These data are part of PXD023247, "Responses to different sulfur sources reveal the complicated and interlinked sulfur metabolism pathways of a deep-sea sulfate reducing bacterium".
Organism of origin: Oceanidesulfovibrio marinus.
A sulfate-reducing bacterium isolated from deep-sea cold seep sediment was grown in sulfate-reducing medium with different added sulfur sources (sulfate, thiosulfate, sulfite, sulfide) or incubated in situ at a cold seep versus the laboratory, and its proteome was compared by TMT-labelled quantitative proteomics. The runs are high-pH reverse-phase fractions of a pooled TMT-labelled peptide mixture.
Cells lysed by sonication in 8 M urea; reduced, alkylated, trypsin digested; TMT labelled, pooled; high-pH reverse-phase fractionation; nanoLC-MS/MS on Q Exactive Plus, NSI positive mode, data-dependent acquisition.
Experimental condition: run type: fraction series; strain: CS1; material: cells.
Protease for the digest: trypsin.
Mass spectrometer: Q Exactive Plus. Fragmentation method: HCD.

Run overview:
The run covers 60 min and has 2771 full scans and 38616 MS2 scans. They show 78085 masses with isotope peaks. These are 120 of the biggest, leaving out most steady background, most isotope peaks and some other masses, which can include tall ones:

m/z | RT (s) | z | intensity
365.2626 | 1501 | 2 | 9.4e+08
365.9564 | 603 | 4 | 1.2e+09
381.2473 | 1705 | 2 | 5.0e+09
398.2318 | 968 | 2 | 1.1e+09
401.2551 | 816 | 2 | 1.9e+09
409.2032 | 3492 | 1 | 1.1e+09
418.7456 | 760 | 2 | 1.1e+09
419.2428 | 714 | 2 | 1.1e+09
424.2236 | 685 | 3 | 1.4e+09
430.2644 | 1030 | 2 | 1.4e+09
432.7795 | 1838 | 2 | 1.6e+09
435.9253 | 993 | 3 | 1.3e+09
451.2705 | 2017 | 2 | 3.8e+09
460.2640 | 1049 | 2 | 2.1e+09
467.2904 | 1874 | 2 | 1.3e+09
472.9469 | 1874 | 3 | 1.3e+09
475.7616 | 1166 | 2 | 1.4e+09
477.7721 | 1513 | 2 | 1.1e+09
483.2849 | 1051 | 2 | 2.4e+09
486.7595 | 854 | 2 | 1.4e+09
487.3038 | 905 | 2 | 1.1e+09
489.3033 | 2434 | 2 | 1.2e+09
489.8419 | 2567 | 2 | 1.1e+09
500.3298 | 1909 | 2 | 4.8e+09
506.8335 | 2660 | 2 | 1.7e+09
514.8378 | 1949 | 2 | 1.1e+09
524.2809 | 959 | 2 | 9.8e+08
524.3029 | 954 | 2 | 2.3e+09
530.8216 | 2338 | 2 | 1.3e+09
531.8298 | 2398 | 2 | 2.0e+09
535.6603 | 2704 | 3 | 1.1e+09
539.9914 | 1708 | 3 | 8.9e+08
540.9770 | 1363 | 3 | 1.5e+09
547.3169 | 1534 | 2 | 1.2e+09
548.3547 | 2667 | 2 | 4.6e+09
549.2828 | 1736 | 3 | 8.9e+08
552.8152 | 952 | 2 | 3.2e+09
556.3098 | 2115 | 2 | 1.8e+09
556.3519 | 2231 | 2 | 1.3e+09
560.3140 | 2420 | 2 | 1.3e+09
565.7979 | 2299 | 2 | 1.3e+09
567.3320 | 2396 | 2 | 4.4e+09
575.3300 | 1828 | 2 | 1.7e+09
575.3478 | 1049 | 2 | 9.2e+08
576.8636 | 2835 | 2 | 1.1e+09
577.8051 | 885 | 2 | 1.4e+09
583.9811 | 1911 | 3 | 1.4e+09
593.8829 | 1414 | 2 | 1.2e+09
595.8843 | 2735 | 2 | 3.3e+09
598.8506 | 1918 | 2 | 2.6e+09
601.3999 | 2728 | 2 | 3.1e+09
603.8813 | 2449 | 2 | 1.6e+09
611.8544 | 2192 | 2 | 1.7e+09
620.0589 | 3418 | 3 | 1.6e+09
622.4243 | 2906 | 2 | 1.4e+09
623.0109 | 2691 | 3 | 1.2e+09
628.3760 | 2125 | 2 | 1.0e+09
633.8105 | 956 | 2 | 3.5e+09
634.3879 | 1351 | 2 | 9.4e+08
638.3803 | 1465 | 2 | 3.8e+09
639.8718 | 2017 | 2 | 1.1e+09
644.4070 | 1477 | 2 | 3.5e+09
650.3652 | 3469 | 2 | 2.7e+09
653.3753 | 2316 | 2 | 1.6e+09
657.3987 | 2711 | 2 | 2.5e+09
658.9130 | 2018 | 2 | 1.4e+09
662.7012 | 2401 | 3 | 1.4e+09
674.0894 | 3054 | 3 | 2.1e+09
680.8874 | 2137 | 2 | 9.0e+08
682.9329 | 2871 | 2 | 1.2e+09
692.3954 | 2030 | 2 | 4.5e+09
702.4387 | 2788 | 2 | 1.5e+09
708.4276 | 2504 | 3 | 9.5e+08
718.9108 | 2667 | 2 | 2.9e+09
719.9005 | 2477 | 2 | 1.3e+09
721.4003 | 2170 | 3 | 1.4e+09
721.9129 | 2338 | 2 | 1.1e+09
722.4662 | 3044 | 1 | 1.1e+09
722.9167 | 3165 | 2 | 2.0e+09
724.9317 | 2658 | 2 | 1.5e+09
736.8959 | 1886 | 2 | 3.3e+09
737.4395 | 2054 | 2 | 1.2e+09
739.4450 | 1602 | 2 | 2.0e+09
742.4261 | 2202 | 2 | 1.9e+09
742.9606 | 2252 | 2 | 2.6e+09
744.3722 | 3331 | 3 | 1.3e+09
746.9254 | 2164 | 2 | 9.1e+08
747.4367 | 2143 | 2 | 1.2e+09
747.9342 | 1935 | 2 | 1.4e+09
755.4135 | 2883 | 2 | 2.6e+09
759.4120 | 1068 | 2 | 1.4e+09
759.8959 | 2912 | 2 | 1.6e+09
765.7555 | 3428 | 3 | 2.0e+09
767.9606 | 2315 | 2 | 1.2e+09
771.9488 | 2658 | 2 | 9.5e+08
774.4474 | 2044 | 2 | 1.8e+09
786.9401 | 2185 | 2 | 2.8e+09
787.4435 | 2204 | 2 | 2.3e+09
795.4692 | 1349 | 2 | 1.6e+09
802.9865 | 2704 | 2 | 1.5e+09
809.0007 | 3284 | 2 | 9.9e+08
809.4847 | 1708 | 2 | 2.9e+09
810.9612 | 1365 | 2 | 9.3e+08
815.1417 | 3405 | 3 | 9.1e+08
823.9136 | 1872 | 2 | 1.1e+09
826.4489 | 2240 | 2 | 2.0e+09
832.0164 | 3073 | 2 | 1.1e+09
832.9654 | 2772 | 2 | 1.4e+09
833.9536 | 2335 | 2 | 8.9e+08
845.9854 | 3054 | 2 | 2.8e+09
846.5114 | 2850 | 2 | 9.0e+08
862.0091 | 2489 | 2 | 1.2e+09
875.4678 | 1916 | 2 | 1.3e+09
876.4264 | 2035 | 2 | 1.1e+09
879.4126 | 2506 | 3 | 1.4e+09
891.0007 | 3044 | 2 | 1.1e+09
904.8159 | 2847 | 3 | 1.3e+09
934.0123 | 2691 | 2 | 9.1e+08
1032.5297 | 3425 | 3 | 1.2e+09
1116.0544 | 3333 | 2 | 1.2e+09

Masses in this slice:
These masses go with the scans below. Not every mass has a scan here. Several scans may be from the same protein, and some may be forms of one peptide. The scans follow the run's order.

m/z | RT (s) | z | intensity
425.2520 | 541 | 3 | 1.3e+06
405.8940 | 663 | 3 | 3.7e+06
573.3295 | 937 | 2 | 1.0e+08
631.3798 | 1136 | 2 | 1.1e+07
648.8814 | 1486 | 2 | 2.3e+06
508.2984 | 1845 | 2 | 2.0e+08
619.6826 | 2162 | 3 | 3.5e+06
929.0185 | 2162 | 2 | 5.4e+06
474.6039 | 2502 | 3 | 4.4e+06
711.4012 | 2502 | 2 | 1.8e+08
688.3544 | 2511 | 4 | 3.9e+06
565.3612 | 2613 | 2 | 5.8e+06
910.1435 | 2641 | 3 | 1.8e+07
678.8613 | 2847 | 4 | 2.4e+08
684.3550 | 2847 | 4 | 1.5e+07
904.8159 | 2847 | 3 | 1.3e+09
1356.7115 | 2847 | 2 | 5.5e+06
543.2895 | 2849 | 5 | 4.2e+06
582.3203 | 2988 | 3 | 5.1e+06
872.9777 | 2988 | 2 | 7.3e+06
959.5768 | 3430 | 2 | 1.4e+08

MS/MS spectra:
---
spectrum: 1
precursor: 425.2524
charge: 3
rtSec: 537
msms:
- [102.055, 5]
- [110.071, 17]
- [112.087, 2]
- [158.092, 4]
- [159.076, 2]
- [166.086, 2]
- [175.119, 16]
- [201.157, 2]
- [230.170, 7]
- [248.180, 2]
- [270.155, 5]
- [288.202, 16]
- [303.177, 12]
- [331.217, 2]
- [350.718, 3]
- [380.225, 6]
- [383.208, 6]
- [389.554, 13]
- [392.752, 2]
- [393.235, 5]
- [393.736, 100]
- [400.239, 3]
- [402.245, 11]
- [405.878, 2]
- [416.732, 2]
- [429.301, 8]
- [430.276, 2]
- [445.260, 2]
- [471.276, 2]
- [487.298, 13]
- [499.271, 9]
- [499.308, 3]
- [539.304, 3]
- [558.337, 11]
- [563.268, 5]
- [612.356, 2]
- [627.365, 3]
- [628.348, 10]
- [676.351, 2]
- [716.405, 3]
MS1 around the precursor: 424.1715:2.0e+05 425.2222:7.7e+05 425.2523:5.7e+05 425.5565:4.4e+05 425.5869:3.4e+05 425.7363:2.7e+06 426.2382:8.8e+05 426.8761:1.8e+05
Putative peptide: [TMT6plex]-KAESAAGAALR [70%] or K[TMT6plex]AESAAGAALR [30%]
The doubt is over which residue is modified.
From: Malonyl CoA-acyl carrier protein transacylase (E8L03_00730, A0ABX6NAB1)
Marked peaks (best match): 288.202 y2, 175.119 y1, 487.298 y5, 628.348 b4-NH3, 429.301 b2, 230.170 whole tag, 102.055 immonium E, 158.092 y1-NH3, 627.365 b4-H2O, 430.276 y4, 112.087 immonium R-NH3

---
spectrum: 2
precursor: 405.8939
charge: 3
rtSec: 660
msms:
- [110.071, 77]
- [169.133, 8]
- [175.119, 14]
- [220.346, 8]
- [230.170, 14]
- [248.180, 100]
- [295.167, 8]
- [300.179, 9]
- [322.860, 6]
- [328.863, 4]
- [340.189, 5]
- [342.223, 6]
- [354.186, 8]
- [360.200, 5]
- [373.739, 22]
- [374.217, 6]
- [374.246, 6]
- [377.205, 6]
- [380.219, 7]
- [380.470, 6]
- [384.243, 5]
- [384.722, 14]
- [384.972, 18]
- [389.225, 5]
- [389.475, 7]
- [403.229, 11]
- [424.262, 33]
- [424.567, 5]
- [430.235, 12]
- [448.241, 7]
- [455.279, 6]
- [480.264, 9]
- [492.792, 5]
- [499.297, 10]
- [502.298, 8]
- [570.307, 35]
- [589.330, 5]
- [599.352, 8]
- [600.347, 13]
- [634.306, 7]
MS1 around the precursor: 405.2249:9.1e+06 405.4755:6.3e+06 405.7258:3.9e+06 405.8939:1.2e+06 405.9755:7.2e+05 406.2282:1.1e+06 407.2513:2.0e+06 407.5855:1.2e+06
Putative peptide: [TMT6plex]-YSHPVVER [70%]
From: histidine kinase (DQK91_02600, A0A6P1ZMT9), if the peptide is right
Marked peaks: 110.071 immonium H, 230.170 whole tag, 175.119 y1, 403.229 y3, 300.179 y5 2+, 480.264 b2, 502.298 y4, 599.352 y5, 589.330 a3

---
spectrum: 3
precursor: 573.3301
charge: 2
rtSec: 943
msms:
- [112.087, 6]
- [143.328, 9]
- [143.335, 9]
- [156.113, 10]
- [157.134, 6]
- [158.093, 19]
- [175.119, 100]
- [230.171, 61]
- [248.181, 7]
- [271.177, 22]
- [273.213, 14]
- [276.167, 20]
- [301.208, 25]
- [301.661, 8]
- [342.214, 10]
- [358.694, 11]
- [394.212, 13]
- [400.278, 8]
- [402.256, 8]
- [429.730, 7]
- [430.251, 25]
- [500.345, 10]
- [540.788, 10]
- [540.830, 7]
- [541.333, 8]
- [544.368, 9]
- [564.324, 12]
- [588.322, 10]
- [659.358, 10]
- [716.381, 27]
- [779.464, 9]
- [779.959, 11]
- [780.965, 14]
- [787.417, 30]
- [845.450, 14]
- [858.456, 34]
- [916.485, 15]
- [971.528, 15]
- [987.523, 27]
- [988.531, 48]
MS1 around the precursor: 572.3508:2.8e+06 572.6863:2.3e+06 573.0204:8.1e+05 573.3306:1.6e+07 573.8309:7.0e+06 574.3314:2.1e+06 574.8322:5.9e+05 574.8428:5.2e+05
Putative peptide: [TMT6plex]-AESAAGAALR [99%]
From: Malonyl CoA-acyl carrier protein transacylase (E8L03_00730, A0ABX6NAB1)
Marked peaks: 175.119 y1, 230.171 whole tag, 858.456 b8, 787.417 b7, 716.381 b6, 430.251 b2, 301.208 b1, 271.177 y2-NH3, 158.093 y1-NH3, 273.213 a1, 845.450 y9, 564.324 p-H2O 2+, 342.214 y3-NH3, 659.358 b5, 588.322 b4, 402.256 a2, 112.087 immonium R-NH3

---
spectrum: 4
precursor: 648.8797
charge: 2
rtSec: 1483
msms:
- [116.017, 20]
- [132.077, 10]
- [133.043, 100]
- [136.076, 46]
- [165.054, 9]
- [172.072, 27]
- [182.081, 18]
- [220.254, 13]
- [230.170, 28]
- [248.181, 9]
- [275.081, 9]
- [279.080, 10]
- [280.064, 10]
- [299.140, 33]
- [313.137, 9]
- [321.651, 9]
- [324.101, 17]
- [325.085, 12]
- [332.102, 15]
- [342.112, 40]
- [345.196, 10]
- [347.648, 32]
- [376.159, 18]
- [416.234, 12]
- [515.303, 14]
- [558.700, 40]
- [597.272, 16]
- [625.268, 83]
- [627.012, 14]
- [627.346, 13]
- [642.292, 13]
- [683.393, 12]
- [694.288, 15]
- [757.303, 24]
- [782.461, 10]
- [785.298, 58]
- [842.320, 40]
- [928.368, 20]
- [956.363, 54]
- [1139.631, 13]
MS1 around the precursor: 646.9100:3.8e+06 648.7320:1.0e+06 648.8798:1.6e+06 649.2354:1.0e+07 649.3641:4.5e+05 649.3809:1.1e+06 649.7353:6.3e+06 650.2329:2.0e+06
Putative peptide: [TMT6plex]-DAVVSYGK[TMT6plex] [90%]
From: GNAT family acetyltransferase (DQK91_11865, A0A6M4X4V8)
Marked peaks: 136.076 immonium Y, 230.170 whole tag, 515.303 b3, 416.234 b2, 683.393 y4, 782.461 y5, 345.196 b1

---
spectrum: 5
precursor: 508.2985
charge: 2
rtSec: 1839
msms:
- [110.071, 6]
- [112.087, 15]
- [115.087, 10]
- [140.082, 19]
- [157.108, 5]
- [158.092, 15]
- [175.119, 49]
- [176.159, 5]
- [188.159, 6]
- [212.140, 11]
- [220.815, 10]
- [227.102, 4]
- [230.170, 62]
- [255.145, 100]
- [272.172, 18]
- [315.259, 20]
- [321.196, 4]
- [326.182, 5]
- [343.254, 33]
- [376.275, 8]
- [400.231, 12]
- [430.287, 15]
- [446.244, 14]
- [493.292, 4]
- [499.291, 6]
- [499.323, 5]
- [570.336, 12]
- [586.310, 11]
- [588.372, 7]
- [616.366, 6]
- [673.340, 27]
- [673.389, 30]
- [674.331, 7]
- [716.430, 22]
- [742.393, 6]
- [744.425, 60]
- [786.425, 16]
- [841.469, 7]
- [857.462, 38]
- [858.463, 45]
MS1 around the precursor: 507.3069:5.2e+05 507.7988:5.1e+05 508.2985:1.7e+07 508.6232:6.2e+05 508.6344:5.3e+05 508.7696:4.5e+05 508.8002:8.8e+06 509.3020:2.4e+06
Putative peptide: [TMT6plex]-LSWGAPR [99%]
From: Malonyl CoA-acyl carrier protein transacylase (E8L03_00730, A0ABX6NAB1)
Marked peaks: 255.145 y2-NH3, 230.170 whole tag, 744.425 b5, 175.119 y1, 343.254 b1, 673.389 b4, 673.340 y6, 716.430 a5, 315.259 a1, 272.172 y2, 158.092 y1-NH3, 112.087 immonium R-NH3, 430.287 b2, 400.231 y4, 586.310 y5, 588.372 a3, 841.469 b6, 499.291 p-H2O 2+, 616.366 b3, 326.182 y3-NH3, 157.108 y1-H2O

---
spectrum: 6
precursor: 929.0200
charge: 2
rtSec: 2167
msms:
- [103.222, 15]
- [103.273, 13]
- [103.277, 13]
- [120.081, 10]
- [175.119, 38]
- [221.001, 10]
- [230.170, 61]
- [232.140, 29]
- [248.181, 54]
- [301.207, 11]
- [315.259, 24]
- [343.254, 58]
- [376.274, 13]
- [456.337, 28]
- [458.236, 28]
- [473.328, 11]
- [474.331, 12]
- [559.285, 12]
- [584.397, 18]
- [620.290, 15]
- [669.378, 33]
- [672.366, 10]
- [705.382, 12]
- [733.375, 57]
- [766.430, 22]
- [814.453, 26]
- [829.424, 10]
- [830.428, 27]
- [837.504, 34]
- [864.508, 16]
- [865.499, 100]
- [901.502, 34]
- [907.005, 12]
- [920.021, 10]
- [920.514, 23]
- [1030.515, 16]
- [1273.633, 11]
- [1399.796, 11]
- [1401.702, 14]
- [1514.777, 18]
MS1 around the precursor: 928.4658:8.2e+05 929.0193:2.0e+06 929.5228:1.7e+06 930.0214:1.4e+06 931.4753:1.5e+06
Putative peptide: [TMT6plex]-IIQGQSESILTPEGR [99%]
From: Histidine phosphatase family protein (E8L03_00605, A0ABX6NKU6)
Marked peaks: 230.170 whole tag, 343.254 b1, 175.119 y1, 232.140 y2, 456.337 b2, 458.236 y4, 315.259 a1, 1514.777 y14, 584.397 b3, 1401.702 y13, 559.285 y5, 1273.633 y12, 1399.796 b11, 672.366 y6

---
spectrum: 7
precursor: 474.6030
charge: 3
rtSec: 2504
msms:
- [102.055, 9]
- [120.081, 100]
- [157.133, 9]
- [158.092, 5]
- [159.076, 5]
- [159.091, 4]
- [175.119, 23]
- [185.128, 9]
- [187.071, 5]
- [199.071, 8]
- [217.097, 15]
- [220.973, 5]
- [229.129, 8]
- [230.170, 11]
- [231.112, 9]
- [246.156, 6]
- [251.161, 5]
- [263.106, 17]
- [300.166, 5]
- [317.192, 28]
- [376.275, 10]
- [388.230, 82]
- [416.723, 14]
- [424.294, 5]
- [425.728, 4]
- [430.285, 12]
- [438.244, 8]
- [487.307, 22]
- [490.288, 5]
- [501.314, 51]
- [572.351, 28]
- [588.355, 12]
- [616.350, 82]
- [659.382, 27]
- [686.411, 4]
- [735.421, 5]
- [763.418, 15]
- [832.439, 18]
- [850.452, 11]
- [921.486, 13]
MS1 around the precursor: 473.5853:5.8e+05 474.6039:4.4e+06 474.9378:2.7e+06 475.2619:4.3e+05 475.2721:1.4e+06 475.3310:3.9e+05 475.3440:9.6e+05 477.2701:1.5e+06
Putative peptide: [TMT6plex]-SLGEFSALAAAR [99%]
From: Malonyl CoA-acyl carrier protein transacylase (E8L03_00730, A0ABX6NAB1)
Marked peaks: 120.081 immonium F, 388.230 y4, 616.350 b4, 501.314 y5, 572.351 y6, 317.192 y3, 659.382 y7, 175.119 y1, 487.307 b3, 832.439 b6-H2O, 763.418 b5, 921.486 b7, 588.355 a4, 430.285 b2, 230.170 whole tag, 850.452 b6, 157.133 internal AL-CO, 102.055 immonium E, 185.128 internal AL, 229.129 y2-NH3, 246.156 y2, 300.166 y3-NH3, 187.071 internal GE, 158.092 y1-NH3, 251.161 y5 2+, 735.421 a5, 159.076 internal SA

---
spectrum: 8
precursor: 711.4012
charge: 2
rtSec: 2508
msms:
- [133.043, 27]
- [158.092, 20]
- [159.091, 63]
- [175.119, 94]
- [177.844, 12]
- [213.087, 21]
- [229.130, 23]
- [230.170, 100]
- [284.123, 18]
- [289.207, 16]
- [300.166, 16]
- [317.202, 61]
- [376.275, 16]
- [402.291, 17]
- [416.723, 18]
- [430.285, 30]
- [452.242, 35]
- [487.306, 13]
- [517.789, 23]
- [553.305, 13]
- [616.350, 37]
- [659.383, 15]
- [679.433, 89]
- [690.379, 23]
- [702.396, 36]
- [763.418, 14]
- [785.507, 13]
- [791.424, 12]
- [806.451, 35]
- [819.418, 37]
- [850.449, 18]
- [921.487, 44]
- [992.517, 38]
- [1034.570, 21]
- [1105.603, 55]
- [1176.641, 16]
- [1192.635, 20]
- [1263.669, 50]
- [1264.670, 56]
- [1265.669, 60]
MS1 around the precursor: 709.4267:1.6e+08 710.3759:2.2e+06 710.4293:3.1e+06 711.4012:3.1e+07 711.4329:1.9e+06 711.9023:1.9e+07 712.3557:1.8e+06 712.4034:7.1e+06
Same neutral mass as scan 7, in a different charge state and at about the same time. The peaks in common include that scan's b2, b3, b4, b5, b6, b7, y1 and y7.
Putative peptide: [TMT6plex]-SLGEFSALAAAR [99%]
From: Malonyl CoA-acyl carrier protein transacylase (E8L03_00730, A0ABX6NAB1)
Marked peaks: 230.170 whole tag, 175.119 y1, 317.202 b1, 1105.603 b9, 921.487 b7, 992.517 y10, 616.350 b4, 702.396 p-H2O 2+, 806.451 y8, 430.285 b2, 229.130 y2-NH3, 1034.570 b8, 158.092 y1-NH3, 850.449 b6, 402.291 a2, 1176.641 b10, 300.166 y3-NH3, 289.207 a1, 659.383 y7, 763.418 b5, 487.306 b3, 553.305 y11 2+

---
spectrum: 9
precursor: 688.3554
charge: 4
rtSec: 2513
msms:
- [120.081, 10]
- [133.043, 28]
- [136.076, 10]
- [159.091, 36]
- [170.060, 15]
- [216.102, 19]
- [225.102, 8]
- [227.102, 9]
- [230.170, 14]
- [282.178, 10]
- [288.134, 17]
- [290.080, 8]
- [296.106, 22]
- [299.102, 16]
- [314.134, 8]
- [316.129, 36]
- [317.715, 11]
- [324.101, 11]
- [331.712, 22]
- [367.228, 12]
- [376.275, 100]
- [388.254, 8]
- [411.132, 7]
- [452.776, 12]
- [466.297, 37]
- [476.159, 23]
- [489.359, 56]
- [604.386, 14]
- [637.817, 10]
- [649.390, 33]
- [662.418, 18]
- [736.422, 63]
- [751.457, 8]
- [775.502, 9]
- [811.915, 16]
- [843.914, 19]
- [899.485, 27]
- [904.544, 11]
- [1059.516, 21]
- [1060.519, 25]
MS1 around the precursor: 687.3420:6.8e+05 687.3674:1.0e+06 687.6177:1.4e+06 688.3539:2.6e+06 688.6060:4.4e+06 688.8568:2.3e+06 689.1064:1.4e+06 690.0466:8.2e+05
Putative peptide: [TMT6plex]-HVPVIEC[Carbamidomethyl]PESVPAGEM[Oxidation]FDIK[TMT6plex] and a sodium ion in place of a proton (+21.982 Da), position not fixed by the fragments [90%]
From: Neelaredoxin (DQK91_14115, A0A6P1ZET7)
Marked peaks: 376.275 y1, 489.359 y2, 466.297 b2, 133.043 immonium C(cam), 331.712 b4 2+, 843.914 y13 2+, 662.418 b4, 811.915 y13-CH4SO 2+, 604.386 y3, 230.170 whole tag, 452.776 b6 2+, 367.228 b1, 904.544 b6, 282.178 b3 2+, 637.817 y9 2+, 120.081 immonium F, 775.502 b5, 227.102 internal PE, 388.254 b5 2+, 290.080 internal EC[Carbamidomethyl], 751.457 y4, 314.134 internal PES

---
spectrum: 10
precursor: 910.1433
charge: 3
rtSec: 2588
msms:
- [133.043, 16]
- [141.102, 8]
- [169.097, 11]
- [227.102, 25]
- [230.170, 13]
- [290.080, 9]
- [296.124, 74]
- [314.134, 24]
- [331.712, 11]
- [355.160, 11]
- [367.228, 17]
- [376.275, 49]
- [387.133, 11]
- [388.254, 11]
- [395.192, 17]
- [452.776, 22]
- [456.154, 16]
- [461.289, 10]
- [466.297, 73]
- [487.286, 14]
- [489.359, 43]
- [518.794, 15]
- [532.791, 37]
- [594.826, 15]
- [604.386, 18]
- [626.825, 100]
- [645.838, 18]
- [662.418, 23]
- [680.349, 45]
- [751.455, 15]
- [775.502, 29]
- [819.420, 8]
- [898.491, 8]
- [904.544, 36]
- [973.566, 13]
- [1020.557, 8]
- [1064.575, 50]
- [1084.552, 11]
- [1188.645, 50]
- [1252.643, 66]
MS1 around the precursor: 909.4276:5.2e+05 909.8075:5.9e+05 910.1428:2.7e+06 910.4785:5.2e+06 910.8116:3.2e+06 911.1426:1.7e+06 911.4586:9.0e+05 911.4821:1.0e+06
Against scan 9, the neutral mass is about 21.98 Da lighter. Recurring here: that scan's b5, b5 2+, b6, b6 2+, y1, y2, y3 and y4. Moved by the same mass, divided by the ion's charge: scan 9's y9 2+ to 626.825.
Putative peptide: [TMT6plex]-HVPVIEC[Carbamidomethyl]PESVPAGEM[Oxidation]FDIK[TMT6plex] [99%]
From: Neelaredoxin (DQK91_14115, A0A6P1ZET7)
Marked peaks: 626.825 y9 2+, 296.124 internal PES-H2O, 466.297 b2, 1252.643 y9, 1064.575 b7, 1188.645 y9-CH4SO, 376.275 y1, 680.349 b10-H2O 2+, 489.359 y2, 532.791 b7 2+, 904.544 b6, 775.502 b5, 227.102 internal PE, 314.134 internal PES, 662.418 b4, 452.776 b6 2+, 645.838 b9 2+, 604.386 y3, 367.228 b1, 133.043 immonium C(cam), 594.826 y9-CH4SO 2+, 751.455 y4, 230.170 whole tag, 331.712 b4 2+, 355.160 internal PAGE, 387.133 internal EC[Carbamidomethyl]P, 169.097 internal PA, 388.254 b5 2+, 1084.552 y7, 290.080 internal EC[Carbamidomethyl], 898.491 y5, 141.102 internal PA-CO, 1020.557 y7-CH4SO

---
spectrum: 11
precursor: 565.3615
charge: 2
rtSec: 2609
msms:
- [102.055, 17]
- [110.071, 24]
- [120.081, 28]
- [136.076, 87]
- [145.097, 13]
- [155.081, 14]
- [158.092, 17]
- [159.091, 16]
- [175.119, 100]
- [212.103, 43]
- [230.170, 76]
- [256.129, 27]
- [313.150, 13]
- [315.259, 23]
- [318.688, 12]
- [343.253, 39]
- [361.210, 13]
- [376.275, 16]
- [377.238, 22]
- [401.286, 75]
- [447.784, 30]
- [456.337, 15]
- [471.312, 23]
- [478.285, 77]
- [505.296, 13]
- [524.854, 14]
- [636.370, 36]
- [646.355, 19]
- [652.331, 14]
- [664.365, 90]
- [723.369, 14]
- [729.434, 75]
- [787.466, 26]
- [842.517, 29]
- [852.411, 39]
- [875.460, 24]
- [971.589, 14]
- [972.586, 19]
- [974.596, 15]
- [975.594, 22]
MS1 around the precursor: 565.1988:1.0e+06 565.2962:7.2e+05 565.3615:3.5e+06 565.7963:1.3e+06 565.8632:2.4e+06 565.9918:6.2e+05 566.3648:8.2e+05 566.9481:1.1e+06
Putative peptide: [TMT6plex]-IIASDLLR [95%]
From: Histidine phosphatase family protein (E8L03_00605, A0ABX6NKU6)
Marked peaks: 175.119 y1, 230.170 whole tag, 401.286 y3, 729.434 b5, 343.253 b1, 842.517 b6, 787.466 y7, 315.259 a1, 158.092 y1-NH3, 456.337 b2

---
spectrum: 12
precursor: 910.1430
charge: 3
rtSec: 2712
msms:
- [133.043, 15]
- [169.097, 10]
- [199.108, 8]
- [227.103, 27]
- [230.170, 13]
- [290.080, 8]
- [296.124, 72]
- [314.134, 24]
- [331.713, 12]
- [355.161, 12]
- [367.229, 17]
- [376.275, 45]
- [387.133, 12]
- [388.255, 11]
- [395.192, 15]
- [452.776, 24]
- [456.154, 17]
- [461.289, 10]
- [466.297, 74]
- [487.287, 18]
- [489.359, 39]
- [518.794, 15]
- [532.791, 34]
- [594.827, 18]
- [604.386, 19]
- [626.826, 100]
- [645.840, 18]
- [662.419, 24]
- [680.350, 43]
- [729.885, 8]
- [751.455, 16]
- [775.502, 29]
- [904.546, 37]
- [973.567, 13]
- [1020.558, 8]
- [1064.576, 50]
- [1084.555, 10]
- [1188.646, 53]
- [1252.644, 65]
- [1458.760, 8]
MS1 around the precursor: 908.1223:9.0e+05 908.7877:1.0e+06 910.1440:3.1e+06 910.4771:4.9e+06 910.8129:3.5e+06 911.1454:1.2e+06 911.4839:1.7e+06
Same precursor as scan 10, but 2 min later. The peaks in common include that scan's b9 2+, y1, y2, y3, y4, y7, y9 and y9 2+.
Putative peptide: [TMT6plex]-HVPVIEC[Carbamidomethyl]PESVPAGEM[Oxidation]FDIK[TMT6plex] [99%]
From: Neelaredoxin (DQK91_14115, A0A6P1ZET7)
Marked peaks: 626.826 y9 2+, 466.297 b2, 296.124 internal PES-H2O, 1252.644 y9, 1188.646 y9-CH4SO, 1064.576 b7, 376.275 y1, 680.350 b10-H2O 2+, 489.359 y2, 904.546 b6, 532.791 b7 2+, 775.502 b5, 227.103 internal PE, 452.776 b6 2+, 662.419 b4, 314.134 internal PES, 604.386 y3, 594.827 y9-CH4SO 2+, 645.840 b9 2+, 367.229 b1, 751.455 y4, 133.043 immonium C(cam), 230.170 whole tag, 387.133 internal EC[Carbamidomethyl]P, 331.713 b4 2+, 355.161 internal PAGE, 388.255 b5 2+, 1084.555 y7, 169.097 internal PA, 290.080 internal EC[Carbamidomethyl], 1458.760 b11-H2O, 729.885 b11-H2O 2+, 1020.558 y7-CH4SO, 199.108 internal PE-CO

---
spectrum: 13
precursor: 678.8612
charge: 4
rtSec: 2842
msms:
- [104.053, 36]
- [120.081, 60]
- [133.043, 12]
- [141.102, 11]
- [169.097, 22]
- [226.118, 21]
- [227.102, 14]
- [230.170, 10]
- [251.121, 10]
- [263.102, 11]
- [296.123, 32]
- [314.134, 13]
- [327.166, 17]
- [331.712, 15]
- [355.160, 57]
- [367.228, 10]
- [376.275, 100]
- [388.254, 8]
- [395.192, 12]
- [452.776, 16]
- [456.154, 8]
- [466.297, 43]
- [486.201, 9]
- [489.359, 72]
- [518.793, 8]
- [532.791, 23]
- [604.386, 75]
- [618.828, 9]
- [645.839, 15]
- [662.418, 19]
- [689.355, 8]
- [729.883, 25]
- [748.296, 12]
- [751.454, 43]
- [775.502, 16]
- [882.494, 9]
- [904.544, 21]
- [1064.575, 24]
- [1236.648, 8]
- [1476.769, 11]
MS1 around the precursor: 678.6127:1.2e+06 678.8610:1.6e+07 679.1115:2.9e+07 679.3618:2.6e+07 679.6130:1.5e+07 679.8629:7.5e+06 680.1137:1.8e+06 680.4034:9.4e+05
Compared with scan 12, this peptide measures about 15.99 Da lighter. Shared peaks include scan 12's b6 2+, b7, b7 2+, b9 2+, y1, y2, y3 and y4. Shifted by that mass, divided by the ion's charge: scan 12's y9 to 1236.648, y9 2+ to 618.828.
Putative peptide: [TMT6plex]-HVPVIEC[Carbamidomethyl]PESVPAGEMFDIK[TMT6plex] [99%]
From: Neelaredoxin (DQK91_14115, A0A6P1ZET7)
Marked peaks: 376.275 y1, 604.386 y3, 489.359 y2, 120.081 immonium F, 355.160 internal PAGE, 466.297 b2, 751.454 y4, 104.053 immonium M, 296.123 internal PES-H2O, 729.883 b11-H2O 2+, 1064.575 b7, 532.791 b7 2+, 169.097 internal PA, 226.118 internal PAG, 904.544 b6, 662.418 b4, 775.502 b5, 452.776 b6 2+, 645.839 b9 2+, 331.712 b4 2+, 227.102 internal PE, 314.134 internal PES, 133.043 immonium C(cam), 263.102 internal FD, 141.102 internal PA-CO, 1476.769 b11, 230.170 whole tag, 367.228 b1, 486.201 internal PAGEM, 618.828 y9 2+, 882.494 y5, 689.355 b10 2+, 388.254 b5 2+, 1236.648 y9

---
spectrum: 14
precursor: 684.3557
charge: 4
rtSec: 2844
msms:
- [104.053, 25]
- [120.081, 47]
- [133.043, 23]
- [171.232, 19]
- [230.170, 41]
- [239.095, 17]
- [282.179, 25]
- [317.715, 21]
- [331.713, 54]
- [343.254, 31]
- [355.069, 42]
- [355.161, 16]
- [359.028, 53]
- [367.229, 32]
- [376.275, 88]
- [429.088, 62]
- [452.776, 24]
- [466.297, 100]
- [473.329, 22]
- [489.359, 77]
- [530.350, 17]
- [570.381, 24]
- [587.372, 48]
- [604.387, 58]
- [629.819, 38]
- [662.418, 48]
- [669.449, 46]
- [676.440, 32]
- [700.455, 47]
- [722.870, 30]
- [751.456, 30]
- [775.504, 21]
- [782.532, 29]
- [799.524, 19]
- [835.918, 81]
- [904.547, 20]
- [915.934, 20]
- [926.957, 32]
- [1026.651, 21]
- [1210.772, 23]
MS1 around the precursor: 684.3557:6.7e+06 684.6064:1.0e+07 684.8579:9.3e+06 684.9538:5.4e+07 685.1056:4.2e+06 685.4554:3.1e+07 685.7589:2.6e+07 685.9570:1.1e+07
Putative peptide: no reliable match

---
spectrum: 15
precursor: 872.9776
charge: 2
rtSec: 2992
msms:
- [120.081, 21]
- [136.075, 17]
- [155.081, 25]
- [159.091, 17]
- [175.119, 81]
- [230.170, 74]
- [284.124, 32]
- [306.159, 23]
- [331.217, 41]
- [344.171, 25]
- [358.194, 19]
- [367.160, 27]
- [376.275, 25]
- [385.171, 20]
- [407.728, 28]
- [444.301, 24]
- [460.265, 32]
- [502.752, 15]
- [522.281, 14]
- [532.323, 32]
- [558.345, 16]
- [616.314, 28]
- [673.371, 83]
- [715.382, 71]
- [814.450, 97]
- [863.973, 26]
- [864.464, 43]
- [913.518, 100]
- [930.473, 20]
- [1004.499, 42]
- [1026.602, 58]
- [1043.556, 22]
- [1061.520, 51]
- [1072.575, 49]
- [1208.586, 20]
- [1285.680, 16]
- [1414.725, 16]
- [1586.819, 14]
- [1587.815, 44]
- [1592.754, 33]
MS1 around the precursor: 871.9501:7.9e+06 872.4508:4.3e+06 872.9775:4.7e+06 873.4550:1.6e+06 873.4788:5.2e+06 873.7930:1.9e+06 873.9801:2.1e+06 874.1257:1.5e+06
Putative peptide: [TMT6plex]-TLNDAEGIIEVWR [99%]
From: GNAT family acetyltransferase (DQK91_11865, A0A6M4X4V8)
Marked peaks: 673.371 b4, 175.119 y1, 230.170 whole tag, 1072.575 y9, 864.464 p-NH3 2+, 331.217 b1, 460.265 y3, 863.973 p-H2O 2+, 344.171 y2-NH3, 444.301 b2, 1043.556 b8, 930.473 b7, 159.091 immonium W, 558.345 b3, 1285.680 b10, 1414.725 y12

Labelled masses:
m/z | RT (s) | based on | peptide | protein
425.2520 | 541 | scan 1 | [TMT6plex]-KAESAAGAALR (site uncertain) | Malonyl CoA-acyl carrier protein transacylase (A0ABX6NAB1)
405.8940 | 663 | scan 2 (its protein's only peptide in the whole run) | [TMT6plex]-YSHPVVER (uncertain) | histidine kinase (A0A6P1ZMT9), if the peptide is right (rests on one peptide)
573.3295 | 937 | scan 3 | [TMT6plex]-AESAAGAALR | Malonyl CoA-acyl carrier protein transacylase (A0ABX6NAB1)
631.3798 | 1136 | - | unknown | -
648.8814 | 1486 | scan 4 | [TMT6plex]-DAVVSYGK[TMT6plex] | GNAT family acetyltransferase (A0A6M4X4V8)
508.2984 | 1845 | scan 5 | [TMT6plex]-LSWGAPR | Malonyl CoA-acyl carrier protein transacylase (A0ABX6NAB1)
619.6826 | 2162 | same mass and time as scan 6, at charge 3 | [TMT6plex]-IIQGQSESILTPEGR | Histidine phosphatase family protein (A0ABX6NKU6)
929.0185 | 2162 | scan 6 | [TMT6plex]-IIQGQSESILTPEGR | Histidine phosphatase family protein (A0ABX6NKU6)
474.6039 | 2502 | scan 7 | [TMT6plex]-SLGEFSALAAAR | Malonyl CoA-acyl carrier protein transacylase (A0ABX6NAB1)
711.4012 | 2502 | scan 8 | [TMT6plex]-SLGEFSALAAAR | Malonyl CoA-acyl carrier protein transacylase (A0ABX6NAB1)
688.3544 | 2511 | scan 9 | [TMT6plex]-HVPVIEC[Carbamidomethyl]PESVPAGEM[Oxidation]FDIK[TMT6plex] with a sodium ion in place of a proton (+21.982 Da); the site is not settled | Neelaredoxin (A0A6P1ZET7)
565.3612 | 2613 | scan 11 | [TMT6plex]-IIASDLLR | Histidine phosphatase family protein (A0ABX6NKU6)
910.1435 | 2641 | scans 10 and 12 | [TMT6plex]-HVPVIEC[Carbamidomethyl]PESVPAGEM[Oxidation]FDIK[TMT6plex] | Neelaredoxin (A0A6P1ZET7)
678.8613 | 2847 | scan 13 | [TMT6plex]-HVPVIEC[Carbamidomethyl]PESVPAGEMFDIK[TMT6plex] | Neelaredoxin (A0A6P1ZET7)
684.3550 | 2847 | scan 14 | unknown | -
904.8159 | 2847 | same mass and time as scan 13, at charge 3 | [TMT6plex]-HVPVIEC[Carbamidomethyl]PESVPAGEMFDIK[TMT6plex] | Neelaredoxin (A0A6P1ZET7)
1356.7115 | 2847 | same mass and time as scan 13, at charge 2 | [TMT6plex]-HVPVIEC[Carbamidomethyl]PESVPAGEMFDIK[TMT6plex] | Neelaredoxin (A0A6P1ZET7)
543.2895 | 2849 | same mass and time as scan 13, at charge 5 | [TMT6plex]-HVPVIEC[Carbamidomethyl]PESVPAGEMFDIK[TMT6plex] | Neelaredoxin (A0A6P1ZET7)
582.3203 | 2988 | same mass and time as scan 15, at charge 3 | [TMT6plex]-TLNDAEGIIEVWR | GNAT family acetyltransferase (A0A6M4X4V8)
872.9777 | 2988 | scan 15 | [TMT6plex]-TLNDAEGIIEVWR | GNAT family acetyltransferase (A0A6M4X4V8)
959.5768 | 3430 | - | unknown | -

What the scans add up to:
- Scans 1, 3, 5, 7 and 8: 4 peptides of Malonyl CoA-acyl carrier protein transacylase (E8L03_00730, A0ABX6NAB1). These scans cover residues 38-48, 97-108 and 225-231 of its 318 residues.
- Scans 4 and 15: 2 peptides of GNAT family acetyltransferase (DQK91_11865, A0A6M4X4V8). These scans cover residues 15-27 and 138-145 of its 149 residues.
- Scans 6 and 11: 2 peptides of Histidine phosphatase family protein (E8L03_00605, A0ABX6NKU6). These scans cover residues 13-27 and 45-52 of its 193 residues.